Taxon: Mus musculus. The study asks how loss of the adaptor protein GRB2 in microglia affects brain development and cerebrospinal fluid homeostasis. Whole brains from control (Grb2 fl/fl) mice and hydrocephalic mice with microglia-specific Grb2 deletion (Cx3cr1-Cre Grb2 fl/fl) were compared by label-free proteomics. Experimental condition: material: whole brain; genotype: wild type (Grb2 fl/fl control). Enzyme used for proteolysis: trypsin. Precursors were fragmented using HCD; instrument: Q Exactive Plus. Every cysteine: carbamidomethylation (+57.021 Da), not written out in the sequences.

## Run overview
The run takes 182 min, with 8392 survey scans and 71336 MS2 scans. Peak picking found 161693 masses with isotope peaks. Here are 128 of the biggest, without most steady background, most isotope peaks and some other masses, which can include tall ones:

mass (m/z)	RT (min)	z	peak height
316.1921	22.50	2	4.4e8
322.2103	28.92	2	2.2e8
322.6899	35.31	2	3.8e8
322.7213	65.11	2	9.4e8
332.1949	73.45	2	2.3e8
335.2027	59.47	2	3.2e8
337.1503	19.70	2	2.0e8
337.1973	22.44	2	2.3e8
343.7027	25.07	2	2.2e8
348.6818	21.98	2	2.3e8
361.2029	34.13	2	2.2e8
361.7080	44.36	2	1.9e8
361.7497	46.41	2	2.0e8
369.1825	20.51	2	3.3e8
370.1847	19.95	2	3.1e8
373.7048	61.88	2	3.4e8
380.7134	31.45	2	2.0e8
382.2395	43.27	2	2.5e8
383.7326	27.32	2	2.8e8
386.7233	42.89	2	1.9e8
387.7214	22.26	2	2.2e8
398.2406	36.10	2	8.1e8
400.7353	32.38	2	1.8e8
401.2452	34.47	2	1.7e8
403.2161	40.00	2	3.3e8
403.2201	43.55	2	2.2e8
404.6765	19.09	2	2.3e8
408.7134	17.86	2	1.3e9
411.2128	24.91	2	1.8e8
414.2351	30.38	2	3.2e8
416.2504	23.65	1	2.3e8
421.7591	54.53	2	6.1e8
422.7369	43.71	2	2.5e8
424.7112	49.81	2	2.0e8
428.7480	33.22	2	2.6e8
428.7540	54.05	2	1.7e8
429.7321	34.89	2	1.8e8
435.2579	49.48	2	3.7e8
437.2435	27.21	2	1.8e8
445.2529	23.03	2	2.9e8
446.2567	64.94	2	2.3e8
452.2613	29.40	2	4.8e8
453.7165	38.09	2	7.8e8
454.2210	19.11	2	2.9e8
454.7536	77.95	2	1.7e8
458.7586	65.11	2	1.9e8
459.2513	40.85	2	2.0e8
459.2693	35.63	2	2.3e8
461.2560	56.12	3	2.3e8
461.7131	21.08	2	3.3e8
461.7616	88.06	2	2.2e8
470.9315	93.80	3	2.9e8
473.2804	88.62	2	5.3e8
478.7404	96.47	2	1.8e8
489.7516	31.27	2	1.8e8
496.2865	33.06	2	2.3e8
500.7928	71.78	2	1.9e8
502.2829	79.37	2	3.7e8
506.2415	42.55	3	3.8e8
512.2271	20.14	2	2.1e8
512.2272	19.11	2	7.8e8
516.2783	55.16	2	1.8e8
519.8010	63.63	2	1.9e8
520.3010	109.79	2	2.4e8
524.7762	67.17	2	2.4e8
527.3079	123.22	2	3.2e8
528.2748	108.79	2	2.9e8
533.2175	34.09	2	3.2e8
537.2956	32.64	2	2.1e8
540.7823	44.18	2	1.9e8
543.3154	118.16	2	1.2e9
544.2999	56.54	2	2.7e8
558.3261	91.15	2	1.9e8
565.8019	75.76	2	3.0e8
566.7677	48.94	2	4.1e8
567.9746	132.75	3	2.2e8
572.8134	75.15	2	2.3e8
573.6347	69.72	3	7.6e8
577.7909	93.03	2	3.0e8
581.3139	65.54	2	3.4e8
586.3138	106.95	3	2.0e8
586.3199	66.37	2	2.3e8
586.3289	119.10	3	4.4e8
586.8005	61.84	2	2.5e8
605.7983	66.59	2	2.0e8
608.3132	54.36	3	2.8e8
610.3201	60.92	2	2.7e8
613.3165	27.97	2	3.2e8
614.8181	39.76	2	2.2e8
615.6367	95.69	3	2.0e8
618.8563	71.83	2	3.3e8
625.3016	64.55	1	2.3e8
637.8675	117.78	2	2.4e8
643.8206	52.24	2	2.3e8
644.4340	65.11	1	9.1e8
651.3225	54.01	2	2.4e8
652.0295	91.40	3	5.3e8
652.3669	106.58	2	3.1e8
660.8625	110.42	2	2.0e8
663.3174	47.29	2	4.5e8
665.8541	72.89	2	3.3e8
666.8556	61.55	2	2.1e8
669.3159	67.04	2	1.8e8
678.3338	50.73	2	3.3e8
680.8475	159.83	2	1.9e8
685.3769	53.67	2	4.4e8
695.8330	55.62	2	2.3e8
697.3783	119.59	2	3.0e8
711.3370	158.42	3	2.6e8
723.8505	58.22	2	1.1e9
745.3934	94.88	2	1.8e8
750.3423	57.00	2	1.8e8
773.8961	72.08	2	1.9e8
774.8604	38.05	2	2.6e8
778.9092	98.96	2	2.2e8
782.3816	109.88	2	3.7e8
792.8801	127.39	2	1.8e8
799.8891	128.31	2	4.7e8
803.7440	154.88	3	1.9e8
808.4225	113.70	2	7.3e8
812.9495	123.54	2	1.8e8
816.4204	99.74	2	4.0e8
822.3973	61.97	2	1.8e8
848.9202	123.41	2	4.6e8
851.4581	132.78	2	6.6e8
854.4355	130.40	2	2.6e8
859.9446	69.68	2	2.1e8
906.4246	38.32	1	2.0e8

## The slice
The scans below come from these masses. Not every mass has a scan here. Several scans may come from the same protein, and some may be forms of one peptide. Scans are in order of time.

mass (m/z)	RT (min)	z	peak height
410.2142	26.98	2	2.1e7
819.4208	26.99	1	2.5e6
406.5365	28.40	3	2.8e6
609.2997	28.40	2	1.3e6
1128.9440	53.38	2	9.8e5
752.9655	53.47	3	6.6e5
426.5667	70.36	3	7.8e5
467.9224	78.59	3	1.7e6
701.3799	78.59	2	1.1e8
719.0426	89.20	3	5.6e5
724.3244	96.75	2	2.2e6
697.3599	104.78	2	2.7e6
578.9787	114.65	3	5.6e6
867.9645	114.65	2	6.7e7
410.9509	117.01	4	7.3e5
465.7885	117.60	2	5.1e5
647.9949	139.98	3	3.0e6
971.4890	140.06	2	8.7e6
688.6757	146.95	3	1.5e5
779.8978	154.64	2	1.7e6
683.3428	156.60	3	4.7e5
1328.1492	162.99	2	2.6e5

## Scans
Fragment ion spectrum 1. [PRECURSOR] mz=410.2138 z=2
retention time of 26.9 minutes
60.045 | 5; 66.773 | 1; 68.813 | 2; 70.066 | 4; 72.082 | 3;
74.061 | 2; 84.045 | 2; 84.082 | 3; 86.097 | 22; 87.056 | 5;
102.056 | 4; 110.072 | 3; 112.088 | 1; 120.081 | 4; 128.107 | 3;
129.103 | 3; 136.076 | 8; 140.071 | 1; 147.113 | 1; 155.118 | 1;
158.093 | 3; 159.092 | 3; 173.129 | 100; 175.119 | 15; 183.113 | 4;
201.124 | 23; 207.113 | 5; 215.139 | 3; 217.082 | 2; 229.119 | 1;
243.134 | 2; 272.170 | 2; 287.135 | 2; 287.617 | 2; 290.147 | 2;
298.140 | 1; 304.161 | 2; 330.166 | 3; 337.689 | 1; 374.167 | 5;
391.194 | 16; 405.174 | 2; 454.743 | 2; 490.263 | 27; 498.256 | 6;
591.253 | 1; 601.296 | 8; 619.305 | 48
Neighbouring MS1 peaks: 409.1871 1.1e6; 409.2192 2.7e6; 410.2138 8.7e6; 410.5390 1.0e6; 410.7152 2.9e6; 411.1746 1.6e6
Peak assignments: 60.045 a1, 72.082 V immonium, 84.045 E-H2O immonium, 86.097 L/I immonium, 102.056 E immonium, 112.088 R-NH3 immonium, 158.093 y1-NH3, 173.129 a2, 175.119 y1, 183.113 b2-H2O, 201.124 b2, 215.139 internal LE-CO, 217.082 internal SE, 229.119 internal EV, 243.134 internal LE, 287.135 y2-NH3, 304.161 y2, 330.166 b3, 374.167 y3-NH3, 391.194 y3, 490.263 y4, 498.256 b5-H2O, 601.296 y5-H2O, 619.305 y5
Potential peptides: {"SLEVSER": "99%"}
From: cAMP-dependent protein kinase type II-beta regulatory subunit (Prkar2b, P31324)

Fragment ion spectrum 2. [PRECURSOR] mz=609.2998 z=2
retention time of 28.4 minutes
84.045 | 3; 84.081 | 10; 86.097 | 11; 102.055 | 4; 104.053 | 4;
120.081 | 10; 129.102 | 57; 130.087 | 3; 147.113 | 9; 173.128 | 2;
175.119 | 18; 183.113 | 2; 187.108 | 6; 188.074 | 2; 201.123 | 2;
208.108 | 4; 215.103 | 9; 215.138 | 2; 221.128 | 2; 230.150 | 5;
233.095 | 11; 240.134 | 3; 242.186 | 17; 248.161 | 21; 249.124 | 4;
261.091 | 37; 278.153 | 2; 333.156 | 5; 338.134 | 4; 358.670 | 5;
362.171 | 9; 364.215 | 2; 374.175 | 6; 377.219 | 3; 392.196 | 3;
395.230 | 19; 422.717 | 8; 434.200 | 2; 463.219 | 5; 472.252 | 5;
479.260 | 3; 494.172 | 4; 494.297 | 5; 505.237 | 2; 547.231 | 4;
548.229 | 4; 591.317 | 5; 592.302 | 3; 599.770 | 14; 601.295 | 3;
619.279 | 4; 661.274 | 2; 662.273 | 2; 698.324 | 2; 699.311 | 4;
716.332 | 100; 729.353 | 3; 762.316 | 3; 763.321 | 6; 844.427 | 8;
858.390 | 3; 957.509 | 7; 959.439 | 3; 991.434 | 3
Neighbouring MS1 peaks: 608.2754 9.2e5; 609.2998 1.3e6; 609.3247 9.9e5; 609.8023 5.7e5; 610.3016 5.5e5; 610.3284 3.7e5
Peak assignments: 84.045 E-H2O immonium, 84.081 K-NH3 immonium, 86.097 L/I immonium, 102.055 E immonium, 104.053 M immonium, 175.119 y1, 233.095 a2, 242.186 internal LK, 261.091 b2, 358.670 y7 2+, 374.175 b3, 422.717 y8 2+, 434.200 y4, 479.260 y9 2+, 505.237 y5, 619.279 y6, 698.324 y7-H2O, 699.311 y7-NH3, 716.332 y7, 844.427 y8, 957.509 y9
Potential peptides: {"MELKPNAGSDR": "99%"}
From: Ran-specific GTPase-activating protein (Ranbp1, P34022)

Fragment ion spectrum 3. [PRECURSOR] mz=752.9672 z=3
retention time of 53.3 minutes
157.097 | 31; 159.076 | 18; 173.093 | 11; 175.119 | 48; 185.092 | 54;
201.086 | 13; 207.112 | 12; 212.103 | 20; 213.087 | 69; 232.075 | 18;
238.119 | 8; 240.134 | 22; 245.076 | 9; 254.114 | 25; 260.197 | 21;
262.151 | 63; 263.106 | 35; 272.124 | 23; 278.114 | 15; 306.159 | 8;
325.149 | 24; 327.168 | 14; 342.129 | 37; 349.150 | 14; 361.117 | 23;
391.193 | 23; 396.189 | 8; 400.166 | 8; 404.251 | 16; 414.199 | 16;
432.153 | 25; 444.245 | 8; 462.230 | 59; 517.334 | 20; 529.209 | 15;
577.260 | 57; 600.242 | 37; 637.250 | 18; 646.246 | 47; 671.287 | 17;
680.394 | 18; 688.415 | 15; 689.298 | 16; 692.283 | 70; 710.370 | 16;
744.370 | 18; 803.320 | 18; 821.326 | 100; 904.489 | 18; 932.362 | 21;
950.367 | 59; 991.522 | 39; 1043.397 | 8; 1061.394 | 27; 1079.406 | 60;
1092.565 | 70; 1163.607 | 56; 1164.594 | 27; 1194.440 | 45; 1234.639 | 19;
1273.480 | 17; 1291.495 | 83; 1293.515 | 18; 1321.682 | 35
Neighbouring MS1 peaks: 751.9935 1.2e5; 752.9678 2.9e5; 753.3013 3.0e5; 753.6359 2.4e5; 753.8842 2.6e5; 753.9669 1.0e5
Peak assignments: 159.076 b2, 173.093 internal AE-CO, 175.119 y1, 185.092 internal PD-CO, 201.086 internal AE, 212.103 internal NP, 213.087 internal PD, 232.075 internal CA, 240.134 b3-H2O, 245.076 internal DE, 254.114 internal AEA-H2O, 262.151 y2, 272.124 internal AEA, 278.114 internal YN, 342.129 internal PDE, 349.150 internal AYN, 361.117 internal CAE, 391.193 y3, 400.166 b4-H2O, 432.153 internal CAEA, 462.230 y4, 577.260 y5, 600.242 b6-H2O, 637.250 y11-H2O 2+, 646.246 y11 2+, 671.287 b7-H2O, 689.298 b7, 692.283 y6, 803.320 y7-H2O, 821.326 y7, 932.362 y8-H2O, 950.367 y8, 1061.394 y9-H2O, 1079.406 y9, 1194.440 y10, 1273.480 y11-H2O, 1291.495 y11
Potential peptides: {"ASVCAEAYNPDEEEDDAESR": "99%"}
From: cAMP-dependent protein kinase type II-beta regulatory subunit (Prkar2b, P31324)

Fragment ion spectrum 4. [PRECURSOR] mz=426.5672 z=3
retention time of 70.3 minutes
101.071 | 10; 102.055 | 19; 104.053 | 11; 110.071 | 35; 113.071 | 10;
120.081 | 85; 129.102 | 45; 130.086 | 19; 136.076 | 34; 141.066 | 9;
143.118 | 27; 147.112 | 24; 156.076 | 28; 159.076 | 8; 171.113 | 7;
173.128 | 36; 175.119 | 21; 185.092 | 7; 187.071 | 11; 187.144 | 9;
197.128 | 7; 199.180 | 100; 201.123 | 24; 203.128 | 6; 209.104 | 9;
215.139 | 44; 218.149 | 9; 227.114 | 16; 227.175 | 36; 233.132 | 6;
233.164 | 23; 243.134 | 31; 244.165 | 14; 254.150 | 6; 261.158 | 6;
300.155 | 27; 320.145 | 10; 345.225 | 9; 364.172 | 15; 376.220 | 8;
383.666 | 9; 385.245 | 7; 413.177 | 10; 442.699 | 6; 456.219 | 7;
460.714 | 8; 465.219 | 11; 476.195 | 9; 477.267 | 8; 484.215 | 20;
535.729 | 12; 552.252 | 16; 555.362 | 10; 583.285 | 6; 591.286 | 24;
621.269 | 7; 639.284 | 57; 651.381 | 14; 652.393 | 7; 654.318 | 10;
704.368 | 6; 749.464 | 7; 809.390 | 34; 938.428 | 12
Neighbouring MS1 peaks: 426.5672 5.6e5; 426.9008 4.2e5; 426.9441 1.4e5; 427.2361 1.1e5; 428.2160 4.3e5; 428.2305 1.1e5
Peak assignments: 102.055 E immonium, 110.071 H immonium, 156.076 y1, 199.180 a2, 209.104 y2-H2O, 227.114 y2, 227.175 b2, 300.155 internal LEG, 320.145 y6 2+, 364.172 y3, 413.177 internal SSTH, 460.714 y9-H2O 2+, 465.219 y4, 552.252 y5, 621.269 y6-H2O, 639.284 y6, 809.390 y8, 938.428 y9
Potential peptides: {"LLLEGISSTHAH": "99%"}
From: Endophilin-B1 (Sh3glb1, Q9JK48)

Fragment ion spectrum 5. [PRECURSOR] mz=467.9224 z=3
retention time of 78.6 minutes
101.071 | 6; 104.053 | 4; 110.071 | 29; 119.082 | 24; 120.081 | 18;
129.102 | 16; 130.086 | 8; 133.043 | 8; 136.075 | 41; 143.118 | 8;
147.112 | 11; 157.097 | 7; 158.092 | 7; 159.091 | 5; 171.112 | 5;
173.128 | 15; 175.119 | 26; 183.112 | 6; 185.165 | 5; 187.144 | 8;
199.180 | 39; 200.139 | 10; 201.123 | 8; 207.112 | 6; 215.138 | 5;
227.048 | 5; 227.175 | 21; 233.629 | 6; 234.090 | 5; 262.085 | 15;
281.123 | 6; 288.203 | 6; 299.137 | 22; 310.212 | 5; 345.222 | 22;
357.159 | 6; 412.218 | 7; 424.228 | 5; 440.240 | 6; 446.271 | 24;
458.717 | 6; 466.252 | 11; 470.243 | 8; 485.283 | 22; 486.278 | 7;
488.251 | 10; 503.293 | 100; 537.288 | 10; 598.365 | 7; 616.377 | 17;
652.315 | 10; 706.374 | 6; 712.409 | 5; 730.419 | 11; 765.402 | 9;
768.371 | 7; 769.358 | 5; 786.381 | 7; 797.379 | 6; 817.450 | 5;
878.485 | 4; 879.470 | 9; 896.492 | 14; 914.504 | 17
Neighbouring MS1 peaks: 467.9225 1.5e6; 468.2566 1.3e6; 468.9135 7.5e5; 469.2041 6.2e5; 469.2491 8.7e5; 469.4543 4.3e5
Peak assignments: 133.043 C(cam) immonium, 143.118 internal LG-CO, 158.092 y1-NH3, 171.112 internal LG, 175.119 y1, 187.144 internal LT-CO, 199.180 a2, 215.138 internal LT, 227.175 b2, 234.090 internal TC-CO, 262.085 internal TC, 281.123 internal PSN-H2O, 288.203 y2, 299.137 internal PSN, 310.212 b3-H2O, 345.222 y3, 412.218 internal PSNL, 446.271 y4, 470.243 b4-H2O, 485.283 y5-H2O, 488.251 b4, 503.293 y5, 598.365 y6-H2O, 616.377 y6, 712.409 y7-H2O, 730.419 y7, 768.371 b7-H2O, 769.358 b7-NH3, 786.381 b7, 817.450 y8, 896.492 y9-H2O, 914.504 y9
Potential peptides: {"ILTCPSNLGTGLR": "99%"}
From: Creatine kinase B-type (Ckb, Q04447) (or a close relative)

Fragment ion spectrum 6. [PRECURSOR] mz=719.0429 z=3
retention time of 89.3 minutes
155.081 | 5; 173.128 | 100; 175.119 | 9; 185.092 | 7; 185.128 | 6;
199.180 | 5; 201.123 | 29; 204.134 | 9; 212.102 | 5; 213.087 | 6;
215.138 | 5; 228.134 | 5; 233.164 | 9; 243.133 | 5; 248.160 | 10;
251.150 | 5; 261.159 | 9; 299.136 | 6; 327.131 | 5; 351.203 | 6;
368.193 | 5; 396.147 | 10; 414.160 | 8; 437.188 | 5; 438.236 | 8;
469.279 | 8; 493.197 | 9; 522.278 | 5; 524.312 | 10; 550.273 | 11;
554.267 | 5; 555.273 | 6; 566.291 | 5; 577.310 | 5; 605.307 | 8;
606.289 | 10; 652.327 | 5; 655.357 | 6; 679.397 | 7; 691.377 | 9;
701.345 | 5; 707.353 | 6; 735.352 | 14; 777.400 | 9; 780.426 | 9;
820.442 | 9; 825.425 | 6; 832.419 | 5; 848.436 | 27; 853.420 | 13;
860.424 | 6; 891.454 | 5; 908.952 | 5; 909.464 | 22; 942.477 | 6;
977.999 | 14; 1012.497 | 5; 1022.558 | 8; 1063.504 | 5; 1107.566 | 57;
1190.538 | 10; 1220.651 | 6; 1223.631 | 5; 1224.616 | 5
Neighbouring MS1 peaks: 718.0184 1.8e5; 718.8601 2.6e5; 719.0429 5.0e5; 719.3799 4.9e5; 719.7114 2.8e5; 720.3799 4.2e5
Peak assignments: 173.128 a2, 201.123 b2, 228.134 internal GGI, 248.160 y2, 368.193 b5-H2O, 437.188 internal GNQH, 524.312 y4, 707.353 b15-H2O 2+, 942.477 y18 2+, 977.999 y19 2+, 1107.566 y10, 1220.651 y11
Potential peptides: {"SIAGGIGNQHIPGDNSIYITK": "90%"}
From: Disks large homolog 3 (Dlg3, P70175)

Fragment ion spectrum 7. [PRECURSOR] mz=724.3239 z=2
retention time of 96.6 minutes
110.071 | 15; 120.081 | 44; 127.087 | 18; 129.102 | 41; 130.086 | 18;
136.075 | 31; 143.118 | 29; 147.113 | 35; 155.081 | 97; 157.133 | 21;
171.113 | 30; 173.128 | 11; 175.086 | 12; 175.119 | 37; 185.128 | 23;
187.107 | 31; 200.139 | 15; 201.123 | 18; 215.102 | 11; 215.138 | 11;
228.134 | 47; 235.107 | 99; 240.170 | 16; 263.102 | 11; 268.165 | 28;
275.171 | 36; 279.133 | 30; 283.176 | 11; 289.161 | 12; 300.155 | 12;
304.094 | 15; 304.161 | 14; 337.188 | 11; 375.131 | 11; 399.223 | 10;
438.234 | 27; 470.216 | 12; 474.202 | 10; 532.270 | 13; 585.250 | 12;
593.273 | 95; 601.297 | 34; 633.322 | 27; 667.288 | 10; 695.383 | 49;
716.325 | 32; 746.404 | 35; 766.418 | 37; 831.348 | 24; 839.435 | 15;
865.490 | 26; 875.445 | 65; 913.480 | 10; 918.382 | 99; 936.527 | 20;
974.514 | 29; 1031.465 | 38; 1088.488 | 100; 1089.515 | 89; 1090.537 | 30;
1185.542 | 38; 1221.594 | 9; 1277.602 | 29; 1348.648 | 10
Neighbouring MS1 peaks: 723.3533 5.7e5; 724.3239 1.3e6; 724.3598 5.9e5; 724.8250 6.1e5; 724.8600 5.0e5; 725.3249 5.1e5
Peak assignments: 120.081 F immonium, 127.087 internal PG-CO, 129.102 y1-H2O, 130.086 y1-NH3, 136.075 Y immonium, 147.113 y1, 155.081 internal PG, 200.139 y2-H2O, 201.123 y2-NH3, 235.107 a2, 263.102 b2, 268.165 internal PGL, 275.171 y3, 438.234 y4, 585.250 internal PGLSDD, 593.273 y11 2+, 601.297 y5, 716.325 y6, 831.348 y7, 918.382 y8, 1031.465 y9, 1088.488 y10, 1185.542 y11
Potential peptides: {"DFPGLSDDYYGAK": "99%"}
From: Disks large homolog 3 (Dlg3, P70175)
Probably co-isolated: VAGMDVELTVEER/2 at m/z 724.36, with 171.113 b2, 175.119 y1, 228.134 b3, 304.161 y2, 474.202 b5, 532.270 y4, 633.322 y5, 746.404 y6, 875.445 y7, 974.514 y8, 1277.602 y11

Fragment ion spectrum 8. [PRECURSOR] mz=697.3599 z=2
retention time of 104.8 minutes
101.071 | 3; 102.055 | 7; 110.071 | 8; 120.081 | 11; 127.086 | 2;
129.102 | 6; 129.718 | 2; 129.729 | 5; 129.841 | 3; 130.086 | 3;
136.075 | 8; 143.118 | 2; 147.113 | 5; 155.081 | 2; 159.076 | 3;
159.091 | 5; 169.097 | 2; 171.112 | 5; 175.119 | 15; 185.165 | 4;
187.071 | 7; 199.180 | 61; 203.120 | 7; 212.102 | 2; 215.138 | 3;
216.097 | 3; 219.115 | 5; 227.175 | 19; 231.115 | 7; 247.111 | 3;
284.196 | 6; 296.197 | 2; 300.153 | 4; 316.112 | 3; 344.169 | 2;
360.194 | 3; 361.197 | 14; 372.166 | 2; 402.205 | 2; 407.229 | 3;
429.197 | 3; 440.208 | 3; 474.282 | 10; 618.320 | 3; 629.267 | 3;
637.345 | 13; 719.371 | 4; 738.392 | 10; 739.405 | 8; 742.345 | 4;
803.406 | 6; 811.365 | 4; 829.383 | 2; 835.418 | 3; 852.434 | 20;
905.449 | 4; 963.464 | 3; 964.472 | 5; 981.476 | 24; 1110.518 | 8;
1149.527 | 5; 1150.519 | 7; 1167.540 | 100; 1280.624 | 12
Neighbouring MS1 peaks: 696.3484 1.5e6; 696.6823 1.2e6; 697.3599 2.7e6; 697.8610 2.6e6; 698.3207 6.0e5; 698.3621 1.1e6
Peak assignments: 102.055 E immonium, 136.075 Y immonium, 143.118 internal LG-CO, 159.076 internal GE-CO, 159.091 W immonium, 171.112 internal LG, 175.119 y1, 187.071 internal GE, 199.180 a2, 216.097 internal NT, 227.175 b2, 284.196 b3, 300.153 internal LGE, 316.112 internal GEE, 344.169 y2-NH3, 361.197 y2, 429.197 internal LGEE, 474.282 y3, 637.345 y4, 738.392 y5, 852.434 y6, 963.464 y7-H2O, 981.476 y7, 1110.518 y8, 1149.527 y9-H2O, 1150.519 y9-NH3, 1167.540 y9, 1280.624 y10
Potential peptides: {"ILGEENTYLWR": "99%"}
From: Solute carrier family 25 member 3 (Slc25a3, Q8VEM8)

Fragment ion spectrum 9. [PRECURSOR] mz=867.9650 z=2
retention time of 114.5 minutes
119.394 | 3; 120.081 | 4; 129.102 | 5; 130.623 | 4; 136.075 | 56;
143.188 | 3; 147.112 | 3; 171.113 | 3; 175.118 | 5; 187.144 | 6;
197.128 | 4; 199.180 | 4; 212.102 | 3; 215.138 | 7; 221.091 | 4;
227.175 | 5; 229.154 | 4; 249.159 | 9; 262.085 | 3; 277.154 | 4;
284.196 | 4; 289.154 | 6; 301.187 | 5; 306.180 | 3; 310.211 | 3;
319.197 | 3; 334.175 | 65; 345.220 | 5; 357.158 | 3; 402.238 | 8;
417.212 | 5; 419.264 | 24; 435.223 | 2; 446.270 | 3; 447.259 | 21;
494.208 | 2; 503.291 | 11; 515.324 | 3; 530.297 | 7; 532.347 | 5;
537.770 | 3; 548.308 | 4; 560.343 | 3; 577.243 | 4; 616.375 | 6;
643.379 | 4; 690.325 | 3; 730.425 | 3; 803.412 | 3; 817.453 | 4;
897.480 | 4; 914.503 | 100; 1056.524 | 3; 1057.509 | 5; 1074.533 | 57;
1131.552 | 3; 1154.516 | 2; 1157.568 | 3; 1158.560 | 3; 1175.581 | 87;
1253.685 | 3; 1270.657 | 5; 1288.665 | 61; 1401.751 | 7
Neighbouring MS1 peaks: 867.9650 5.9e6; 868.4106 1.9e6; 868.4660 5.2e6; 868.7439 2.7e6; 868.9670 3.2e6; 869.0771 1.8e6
Relative to scan 5, this peptide measures about 333.17 Da heavier. Shared peaks include that scan's y1, y3, y4, y5, y6, y7, y8 and y9. Moved by the same mass: that scan's b2 to 560.343 (b5 here).
Peak assignments: 136.075 Y immonium, 171.113 b2, 175.118 y1, 187.144 internal LT-CO, 197.128 internal LT-H2O, 199.180 internal IL-CO, 215.138 internal LT, 221.091 internal GY, 227.175 internal IL, 249.159 internal YI-CO, 262.085 internal TC, 277.154 internal YI, 306.180 a3, 334.175 b3, 345.220 y3, 419.264 a4, 446.270 y4, 447.259 b4, 503.291 y5, 532.347 a5, 537.770 y10 2+, 560.343 b5, 616.375 y6, 643.379 b6-H2O, 730.425 y7, 803.412 b7-H2O, 817.453 y8, 897.480 y9-NH3, 914.503 y9, 1056.524 y10-H2O, 1057.509 y10-NH3, 1074.533 y10, 1157.568 y11-H2O, 1158.560 y11-NH3, 1175.581 y11, 1270.657 y12-H2O, 1288.665 y12, 1401.751 y13
Potential peptides: {"LGYILTCPSNLGTGLR": "99%"}
From: Creatine kinase B-type (Ckb, Q04447) (or a close relative)

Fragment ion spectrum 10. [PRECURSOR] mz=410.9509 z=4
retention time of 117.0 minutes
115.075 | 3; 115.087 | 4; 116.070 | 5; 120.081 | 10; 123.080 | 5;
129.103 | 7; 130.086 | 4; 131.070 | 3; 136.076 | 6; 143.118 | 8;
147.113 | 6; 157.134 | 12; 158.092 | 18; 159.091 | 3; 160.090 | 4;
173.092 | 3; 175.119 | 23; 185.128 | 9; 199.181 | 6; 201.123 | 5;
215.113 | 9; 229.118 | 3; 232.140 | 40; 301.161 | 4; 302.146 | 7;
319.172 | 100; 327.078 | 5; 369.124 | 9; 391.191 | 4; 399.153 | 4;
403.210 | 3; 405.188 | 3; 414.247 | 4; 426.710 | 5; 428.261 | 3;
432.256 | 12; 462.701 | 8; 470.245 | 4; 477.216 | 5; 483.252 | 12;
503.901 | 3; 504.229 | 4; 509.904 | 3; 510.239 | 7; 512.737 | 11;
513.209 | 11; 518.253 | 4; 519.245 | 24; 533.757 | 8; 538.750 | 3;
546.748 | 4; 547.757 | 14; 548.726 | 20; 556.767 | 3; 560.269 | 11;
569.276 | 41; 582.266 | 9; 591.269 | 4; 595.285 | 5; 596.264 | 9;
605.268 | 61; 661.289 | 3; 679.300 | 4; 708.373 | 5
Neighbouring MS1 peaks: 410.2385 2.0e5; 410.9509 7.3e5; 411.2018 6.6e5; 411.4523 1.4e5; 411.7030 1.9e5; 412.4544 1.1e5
Peak assignments: 157.134 a2, 158.092 y1-NH3, 160.090 y3 2+, 175.119 y1, 185.128 b2, 215.113 y2-NH3, 232.140 y2, 301.161 y3-H2O, 302.146 y3-NH3, 319.172 y3, 414.247 y4-H2O, 432.256 y4, 679.300 y13 2+
Potential peptides: {"LAVEALSSLDGDLSGR + a calcium ion in place of two protons (+37.947 Da) (site open)": "40%"}
From: Creatine kinase B-type (Ckb, Q04447), if the peptide is right

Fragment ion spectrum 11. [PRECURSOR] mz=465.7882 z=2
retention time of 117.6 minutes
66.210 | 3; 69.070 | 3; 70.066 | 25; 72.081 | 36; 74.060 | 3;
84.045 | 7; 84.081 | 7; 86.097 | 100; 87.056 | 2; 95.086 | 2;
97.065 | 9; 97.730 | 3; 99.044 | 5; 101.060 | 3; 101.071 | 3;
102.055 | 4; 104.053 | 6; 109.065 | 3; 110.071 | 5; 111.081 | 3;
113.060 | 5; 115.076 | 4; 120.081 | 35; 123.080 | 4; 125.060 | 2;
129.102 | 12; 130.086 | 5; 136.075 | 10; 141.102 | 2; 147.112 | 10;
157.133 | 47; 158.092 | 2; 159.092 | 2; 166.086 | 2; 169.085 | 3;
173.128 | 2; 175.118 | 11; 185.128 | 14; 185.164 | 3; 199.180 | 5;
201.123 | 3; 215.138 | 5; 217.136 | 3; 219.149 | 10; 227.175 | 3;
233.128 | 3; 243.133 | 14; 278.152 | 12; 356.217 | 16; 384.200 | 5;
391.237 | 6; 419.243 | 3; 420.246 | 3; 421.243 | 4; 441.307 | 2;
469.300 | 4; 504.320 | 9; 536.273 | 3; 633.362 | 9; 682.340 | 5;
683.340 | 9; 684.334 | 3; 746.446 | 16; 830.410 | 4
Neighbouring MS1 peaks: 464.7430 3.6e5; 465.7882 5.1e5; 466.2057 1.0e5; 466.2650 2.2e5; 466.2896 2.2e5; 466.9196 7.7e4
Peak assignments: 84.045 E-H2O immonium, 84.081 K-NH3 immonium, 86.097 L/I immonium, 102.055 E immonium, 104.053 M immonium, 129.102 y1-H2O, 130.086 y1-NH3, 147.112 y1, 157.133 a2, 185.128 b2, 199.180 internal LL-CO, 215.138 internal LE-CO, 227.175 internal LL, 243.133 internal LE, 278.152 y2, 356.217 internal LLE, 391.237 y3, 469.300 internal LLEI, 504.320 y4, 633.362 y5, 746.446 y6
Potential peptides: {"ALLEIIMK": "99%"}
From: DnaJ homolog subfamily B member 14 (Dnajb14, Q149L6)

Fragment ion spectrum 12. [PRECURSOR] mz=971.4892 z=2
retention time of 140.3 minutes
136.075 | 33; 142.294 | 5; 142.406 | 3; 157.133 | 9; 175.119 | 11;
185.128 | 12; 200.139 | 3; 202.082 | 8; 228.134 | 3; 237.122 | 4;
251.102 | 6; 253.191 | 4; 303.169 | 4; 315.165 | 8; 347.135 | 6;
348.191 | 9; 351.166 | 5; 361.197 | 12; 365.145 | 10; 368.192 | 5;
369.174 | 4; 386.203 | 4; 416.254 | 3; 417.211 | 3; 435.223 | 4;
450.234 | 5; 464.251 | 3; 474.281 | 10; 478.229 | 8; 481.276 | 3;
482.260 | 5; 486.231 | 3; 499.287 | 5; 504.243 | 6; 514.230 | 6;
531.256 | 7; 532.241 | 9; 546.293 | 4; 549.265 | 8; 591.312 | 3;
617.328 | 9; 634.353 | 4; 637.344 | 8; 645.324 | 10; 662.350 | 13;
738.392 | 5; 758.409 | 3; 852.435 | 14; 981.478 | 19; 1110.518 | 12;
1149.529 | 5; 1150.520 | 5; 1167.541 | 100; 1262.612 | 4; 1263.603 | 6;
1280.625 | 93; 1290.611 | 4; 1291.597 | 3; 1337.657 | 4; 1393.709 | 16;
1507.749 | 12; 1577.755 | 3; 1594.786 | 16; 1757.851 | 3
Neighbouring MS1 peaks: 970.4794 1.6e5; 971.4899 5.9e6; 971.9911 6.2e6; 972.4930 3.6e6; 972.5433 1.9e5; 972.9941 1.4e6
Relative to scan 8, this peptide measures about 548.26 Da heavier. Recurring here: that scan's y3, y4, y5, y6, y7, y8, y9 and y10.
Peak assignments: 136.075 Y immonium, 157.133 a2, 175.119 y1, 185.128 b2, 200.139 internal NI-CO, 202.082 internal SN, 228.134 internal NI, 251.102 internal YS, 315.165 internal SNI, 347.135 internal YSN-H2O, 348.191 b3, 361.197 y2, 365.145 internal YSN, 417.211 b4-H2O, 435.223 b4, 474.281 y3, 478.229 internal LYSN, 531.256 b5-H2O, 532.241 b5-NH3, 549.265 b5, 634.353 a6, 637.344 y4, 645.324 b6-NH3, 662.350 b6, 738.392 y5, 758.409 b7-NH3, 852.435 y6, 981.478 y7, 1110.518 y8, 1149.529 y9-H2O, 1150.520 y9-NH3, 1167.541 y9, 1262.612 y10-H2O, 1263.603 y10-NH3, 1280.625 y10, 1393.709 y11, 1507.749 y12, 1577.755 y13-NH3, 1594.786 y13, 1757.851 y14
Potential peptides: {"ALYSNILGEENTYLWR": "99%"}
From: Solute carrier family 25 member 3 (Slc25a3, Q8VEM8)

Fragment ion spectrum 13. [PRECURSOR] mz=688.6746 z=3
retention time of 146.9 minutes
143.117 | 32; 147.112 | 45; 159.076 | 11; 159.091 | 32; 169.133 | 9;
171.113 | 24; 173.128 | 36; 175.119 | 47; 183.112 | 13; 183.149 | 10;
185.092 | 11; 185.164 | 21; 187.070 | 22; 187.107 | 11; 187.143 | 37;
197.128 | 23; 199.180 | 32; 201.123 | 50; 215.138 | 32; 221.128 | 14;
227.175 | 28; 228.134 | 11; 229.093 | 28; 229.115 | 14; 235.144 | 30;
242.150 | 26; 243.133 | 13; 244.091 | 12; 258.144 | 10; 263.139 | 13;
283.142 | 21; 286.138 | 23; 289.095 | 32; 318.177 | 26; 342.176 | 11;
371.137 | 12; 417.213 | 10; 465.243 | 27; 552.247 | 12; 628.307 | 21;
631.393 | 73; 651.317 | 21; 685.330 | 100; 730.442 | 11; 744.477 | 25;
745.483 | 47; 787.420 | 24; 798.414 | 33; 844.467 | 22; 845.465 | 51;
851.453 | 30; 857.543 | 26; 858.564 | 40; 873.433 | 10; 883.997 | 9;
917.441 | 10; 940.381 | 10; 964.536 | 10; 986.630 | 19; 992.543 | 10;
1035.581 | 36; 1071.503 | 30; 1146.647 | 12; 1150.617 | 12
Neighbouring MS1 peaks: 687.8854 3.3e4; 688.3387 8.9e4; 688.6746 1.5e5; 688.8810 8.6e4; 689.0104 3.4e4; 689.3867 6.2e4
Peak assignments: 147.112 y1, 187.107 y2-NH3, 235.144 a2, 242.150 internal VAA, 244.091 internal AGD, 263.139 b2, 318.177 y3, 465.243 y4, 552.247 b5, 628.307 y5, 651.317 b6, 685.330 y6, 798.414 y7, 1071.503 y10
Potential peptides: {"YVAAM(+15.99)VLSAAGDTLGYFNGK": "99%"}
From: ADP-ribosylhydrolase ARH1 (Adprh, P54923)

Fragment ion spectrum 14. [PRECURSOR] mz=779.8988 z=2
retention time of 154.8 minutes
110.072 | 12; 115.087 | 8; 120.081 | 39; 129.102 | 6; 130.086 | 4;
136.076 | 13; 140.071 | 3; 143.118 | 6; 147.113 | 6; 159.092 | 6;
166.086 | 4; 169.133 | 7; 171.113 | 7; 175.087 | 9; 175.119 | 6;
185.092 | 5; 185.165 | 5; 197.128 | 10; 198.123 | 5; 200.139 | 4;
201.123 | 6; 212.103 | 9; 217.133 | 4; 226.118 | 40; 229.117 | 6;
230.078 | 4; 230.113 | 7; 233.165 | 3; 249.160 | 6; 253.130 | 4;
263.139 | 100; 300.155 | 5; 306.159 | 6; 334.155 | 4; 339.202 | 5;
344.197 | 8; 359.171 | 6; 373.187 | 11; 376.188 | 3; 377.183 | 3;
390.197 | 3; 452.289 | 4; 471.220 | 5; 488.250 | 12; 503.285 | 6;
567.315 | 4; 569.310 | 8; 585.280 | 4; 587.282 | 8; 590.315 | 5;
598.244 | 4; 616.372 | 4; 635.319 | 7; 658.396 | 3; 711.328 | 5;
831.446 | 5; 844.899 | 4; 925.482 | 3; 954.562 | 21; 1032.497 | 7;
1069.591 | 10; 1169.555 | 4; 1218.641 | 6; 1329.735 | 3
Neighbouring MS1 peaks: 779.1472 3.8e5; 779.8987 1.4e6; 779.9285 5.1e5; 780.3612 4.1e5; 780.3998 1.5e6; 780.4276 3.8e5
Peak assignments: 120.081 F immonium, 143.118 a2, 166.086 y1, 171.113 b2, 263.139 y2, 344.197 internal PVF, 373.187 y3-H2O, 471.220 y4-NH3, 488.250 y4, 569.310 internal PVFPQ, 635.319 y5, 711.328 b8-NH3, 831.446 y7
Potential peptides: {"GILDGNSAPVFPQPF": "75%"}
From: ADP-ribosylhydrolase ARH1 (Adprh, P54923), if the peptide is right

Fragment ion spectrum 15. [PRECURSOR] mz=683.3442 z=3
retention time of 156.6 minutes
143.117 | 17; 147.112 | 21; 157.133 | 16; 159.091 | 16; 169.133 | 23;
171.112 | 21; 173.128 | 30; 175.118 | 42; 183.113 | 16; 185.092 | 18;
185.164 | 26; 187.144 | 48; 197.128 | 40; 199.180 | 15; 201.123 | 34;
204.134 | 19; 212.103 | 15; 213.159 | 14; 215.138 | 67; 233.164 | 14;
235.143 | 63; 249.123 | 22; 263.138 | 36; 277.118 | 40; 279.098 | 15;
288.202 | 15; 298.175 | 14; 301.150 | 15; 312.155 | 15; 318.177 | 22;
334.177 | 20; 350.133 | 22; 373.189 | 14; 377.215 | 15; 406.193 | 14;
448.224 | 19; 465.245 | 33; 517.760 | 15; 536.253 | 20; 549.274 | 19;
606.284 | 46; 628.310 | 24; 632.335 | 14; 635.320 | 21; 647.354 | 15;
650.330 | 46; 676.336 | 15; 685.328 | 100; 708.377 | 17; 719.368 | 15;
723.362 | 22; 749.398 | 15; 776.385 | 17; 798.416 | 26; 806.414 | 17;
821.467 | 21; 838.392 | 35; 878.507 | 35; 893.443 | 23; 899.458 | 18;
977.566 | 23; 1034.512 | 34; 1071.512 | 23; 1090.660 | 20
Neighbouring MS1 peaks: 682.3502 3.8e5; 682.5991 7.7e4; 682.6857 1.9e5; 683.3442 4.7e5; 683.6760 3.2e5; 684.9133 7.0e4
Against scan 13, this peptide measures about 15.99 Da lighter. Recurring here: that scan's b2, y1, y3, y4, y5, y6, y7 and y10. Moved by the same mass: scan 13's b5 to 536.253, b6 to 635.320.
Peak assignments: 147.112 y1, 204.134 y2, 235.143 a2, 263.138 b2, 301.150 y3-NH3, 318.177 y3, 334.177 b3, 373.189 internal VAAM, 465.245 y4, 536.253 b5, 628.310 y5, 635.320 b6, 685.328 y6, 798.416 y7, 893.443 y18 2+, 899.458 y8, 1071.512 y10
Potential peptides: {"YVAAMVLSAAGDTLGYFNGK": "99%"}
From: ADP-ribosylhydrolase ARH1 (Adprh, P54923)

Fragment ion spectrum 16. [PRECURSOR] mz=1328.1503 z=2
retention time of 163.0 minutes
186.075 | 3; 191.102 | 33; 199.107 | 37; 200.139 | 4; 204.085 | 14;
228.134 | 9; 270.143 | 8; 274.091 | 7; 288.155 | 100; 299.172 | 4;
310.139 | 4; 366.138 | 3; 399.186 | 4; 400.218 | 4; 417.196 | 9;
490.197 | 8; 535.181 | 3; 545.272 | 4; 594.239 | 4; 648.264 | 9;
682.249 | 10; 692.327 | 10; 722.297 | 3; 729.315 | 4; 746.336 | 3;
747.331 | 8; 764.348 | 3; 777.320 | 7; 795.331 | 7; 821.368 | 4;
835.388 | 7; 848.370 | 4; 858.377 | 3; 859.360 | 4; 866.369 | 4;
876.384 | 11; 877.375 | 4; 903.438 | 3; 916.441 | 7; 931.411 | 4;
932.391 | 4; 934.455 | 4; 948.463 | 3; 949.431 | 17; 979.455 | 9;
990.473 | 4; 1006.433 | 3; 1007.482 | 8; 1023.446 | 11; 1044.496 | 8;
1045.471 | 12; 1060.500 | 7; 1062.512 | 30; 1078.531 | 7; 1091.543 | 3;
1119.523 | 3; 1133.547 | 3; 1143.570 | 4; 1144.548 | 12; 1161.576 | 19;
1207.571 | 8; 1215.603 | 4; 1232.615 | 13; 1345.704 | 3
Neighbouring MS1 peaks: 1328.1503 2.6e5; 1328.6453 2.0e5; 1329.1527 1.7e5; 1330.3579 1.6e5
Peak assignments: 191.102 y2, 199.107 internal PT, 200.139 a2, 228.134 b2, 270.143 y3-H2O, 288.155 y3, 299.172 b3, 399.186 y4-H2O, 400.218 b4, 417.196 y4, 490.197 internal NM(+15.99)DI, 545.272 b5-H2O, 692.327 b6, 821.368 b7, 931.411 b8-H2O, 932.391 b8-NH3, 949.431 b8, 1044.496 b9-H2O, 1045.471 b9-NH3, 1062.512 b9, 1143.570 b10-H2O, 1144.548 b10-NH3, 1161.576 b10, 1215.603 b11-NH3, 1232.615 b11, 1345.704 b12
Potential peptides: {"NIATYEEQLVALFGTNM(+15.99)DIVEPTA": "99%"}
From: cAMP-dependent protein kinase type II-beta regulatory subunit (Prkar2b, P31324)

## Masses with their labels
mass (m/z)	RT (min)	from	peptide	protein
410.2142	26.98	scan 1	SLEVSER	Prkar2b
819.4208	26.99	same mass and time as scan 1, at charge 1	SLEVSER	Prkar2b
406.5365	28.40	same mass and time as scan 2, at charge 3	MELKPNAGSDR	Ranbp1
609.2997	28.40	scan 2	MELKPNAGSDR	Ranbp1
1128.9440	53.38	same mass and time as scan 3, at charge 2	ASVCAEAYNPDEEEDDAESR	Prkar2b
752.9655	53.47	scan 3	ASVCAEAYNPDEEEDDAESR	Prkar2b
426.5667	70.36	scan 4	LLLEGISSTHAH	Sh3glb1
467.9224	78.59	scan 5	ILTCPSNLGTGLR	Ckb (or a close relative)
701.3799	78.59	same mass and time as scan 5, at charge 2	ILTCPSNLGTGLR	Ckb (or a close relative)
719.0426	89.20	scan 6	SIAGGIGNQHIPGDNSIYITK	Dlg3
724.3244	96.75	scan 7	DFPGLSDDYYGAK	Dlg3
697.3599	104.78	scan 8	ILGEENTYLWR	Slc25a3
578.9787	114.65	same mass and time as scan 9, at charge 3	LGYILTCPSNLGTGLR	Ckb (or a close relative)
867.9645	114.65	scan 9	LGYILTCPSNLGTGLR	Ckb (or a close relative)
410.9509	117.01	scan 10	LAVEALSSLDGDLSGR and a calcium ion in place of two protons (+37.947 Da), position not fixed by the fragments (only a guess)	Ckb, if the peptide is right
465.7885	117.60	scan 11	ALLEIIMK	Dnajb14
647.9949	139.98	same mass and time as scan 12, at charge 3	ALYSNILGEENTYLWR	Slc25a3
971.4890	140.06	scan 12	ALYSNILGEENTYLWR	Slc25a3
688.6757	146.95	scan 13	YVAAM(+15.99)VLSAAGDTLGYFNGK	Adprh
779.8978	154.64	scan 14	GILDGNSAPVFPQPF (uncertain)	Adprh, if the peptide is right
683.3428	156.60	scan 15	YVAAMVLSAAGDTLGYFNGK	Adprh
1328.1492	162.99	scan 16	NIATYEEQLVALFGTNM(+15.99)DIVEPTA	Prkar2b

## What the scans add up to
- Scans 1, 3 and 16: 3 peptides of cAMP-dependent protein kinase type II-beta regulatory subunit (Prkar2b, P31324). These scans cover residues 111-130, 277-283 and 393-416 of its 416 residues.
- Scans 5 and 9: 2 peptides of Creatine kinase B-type (Ckb, Q04447). These scans cover residues 277-292 of its 381 residues. Each could also come from a close relative. Scan 10 may belong here too.
- Scans 6 and 7: 2 peptides of Disks large homolog 3 (Dlg3, P70175). These scans cover residues 257-277 and 610-622 of its 849 residues.
- Scans 8 and 12: 2 peptides of Solute carrier family 25 member 3 (Slc25a3, Q8VEM8). These scans cover residues 141-156 of its 357 residues.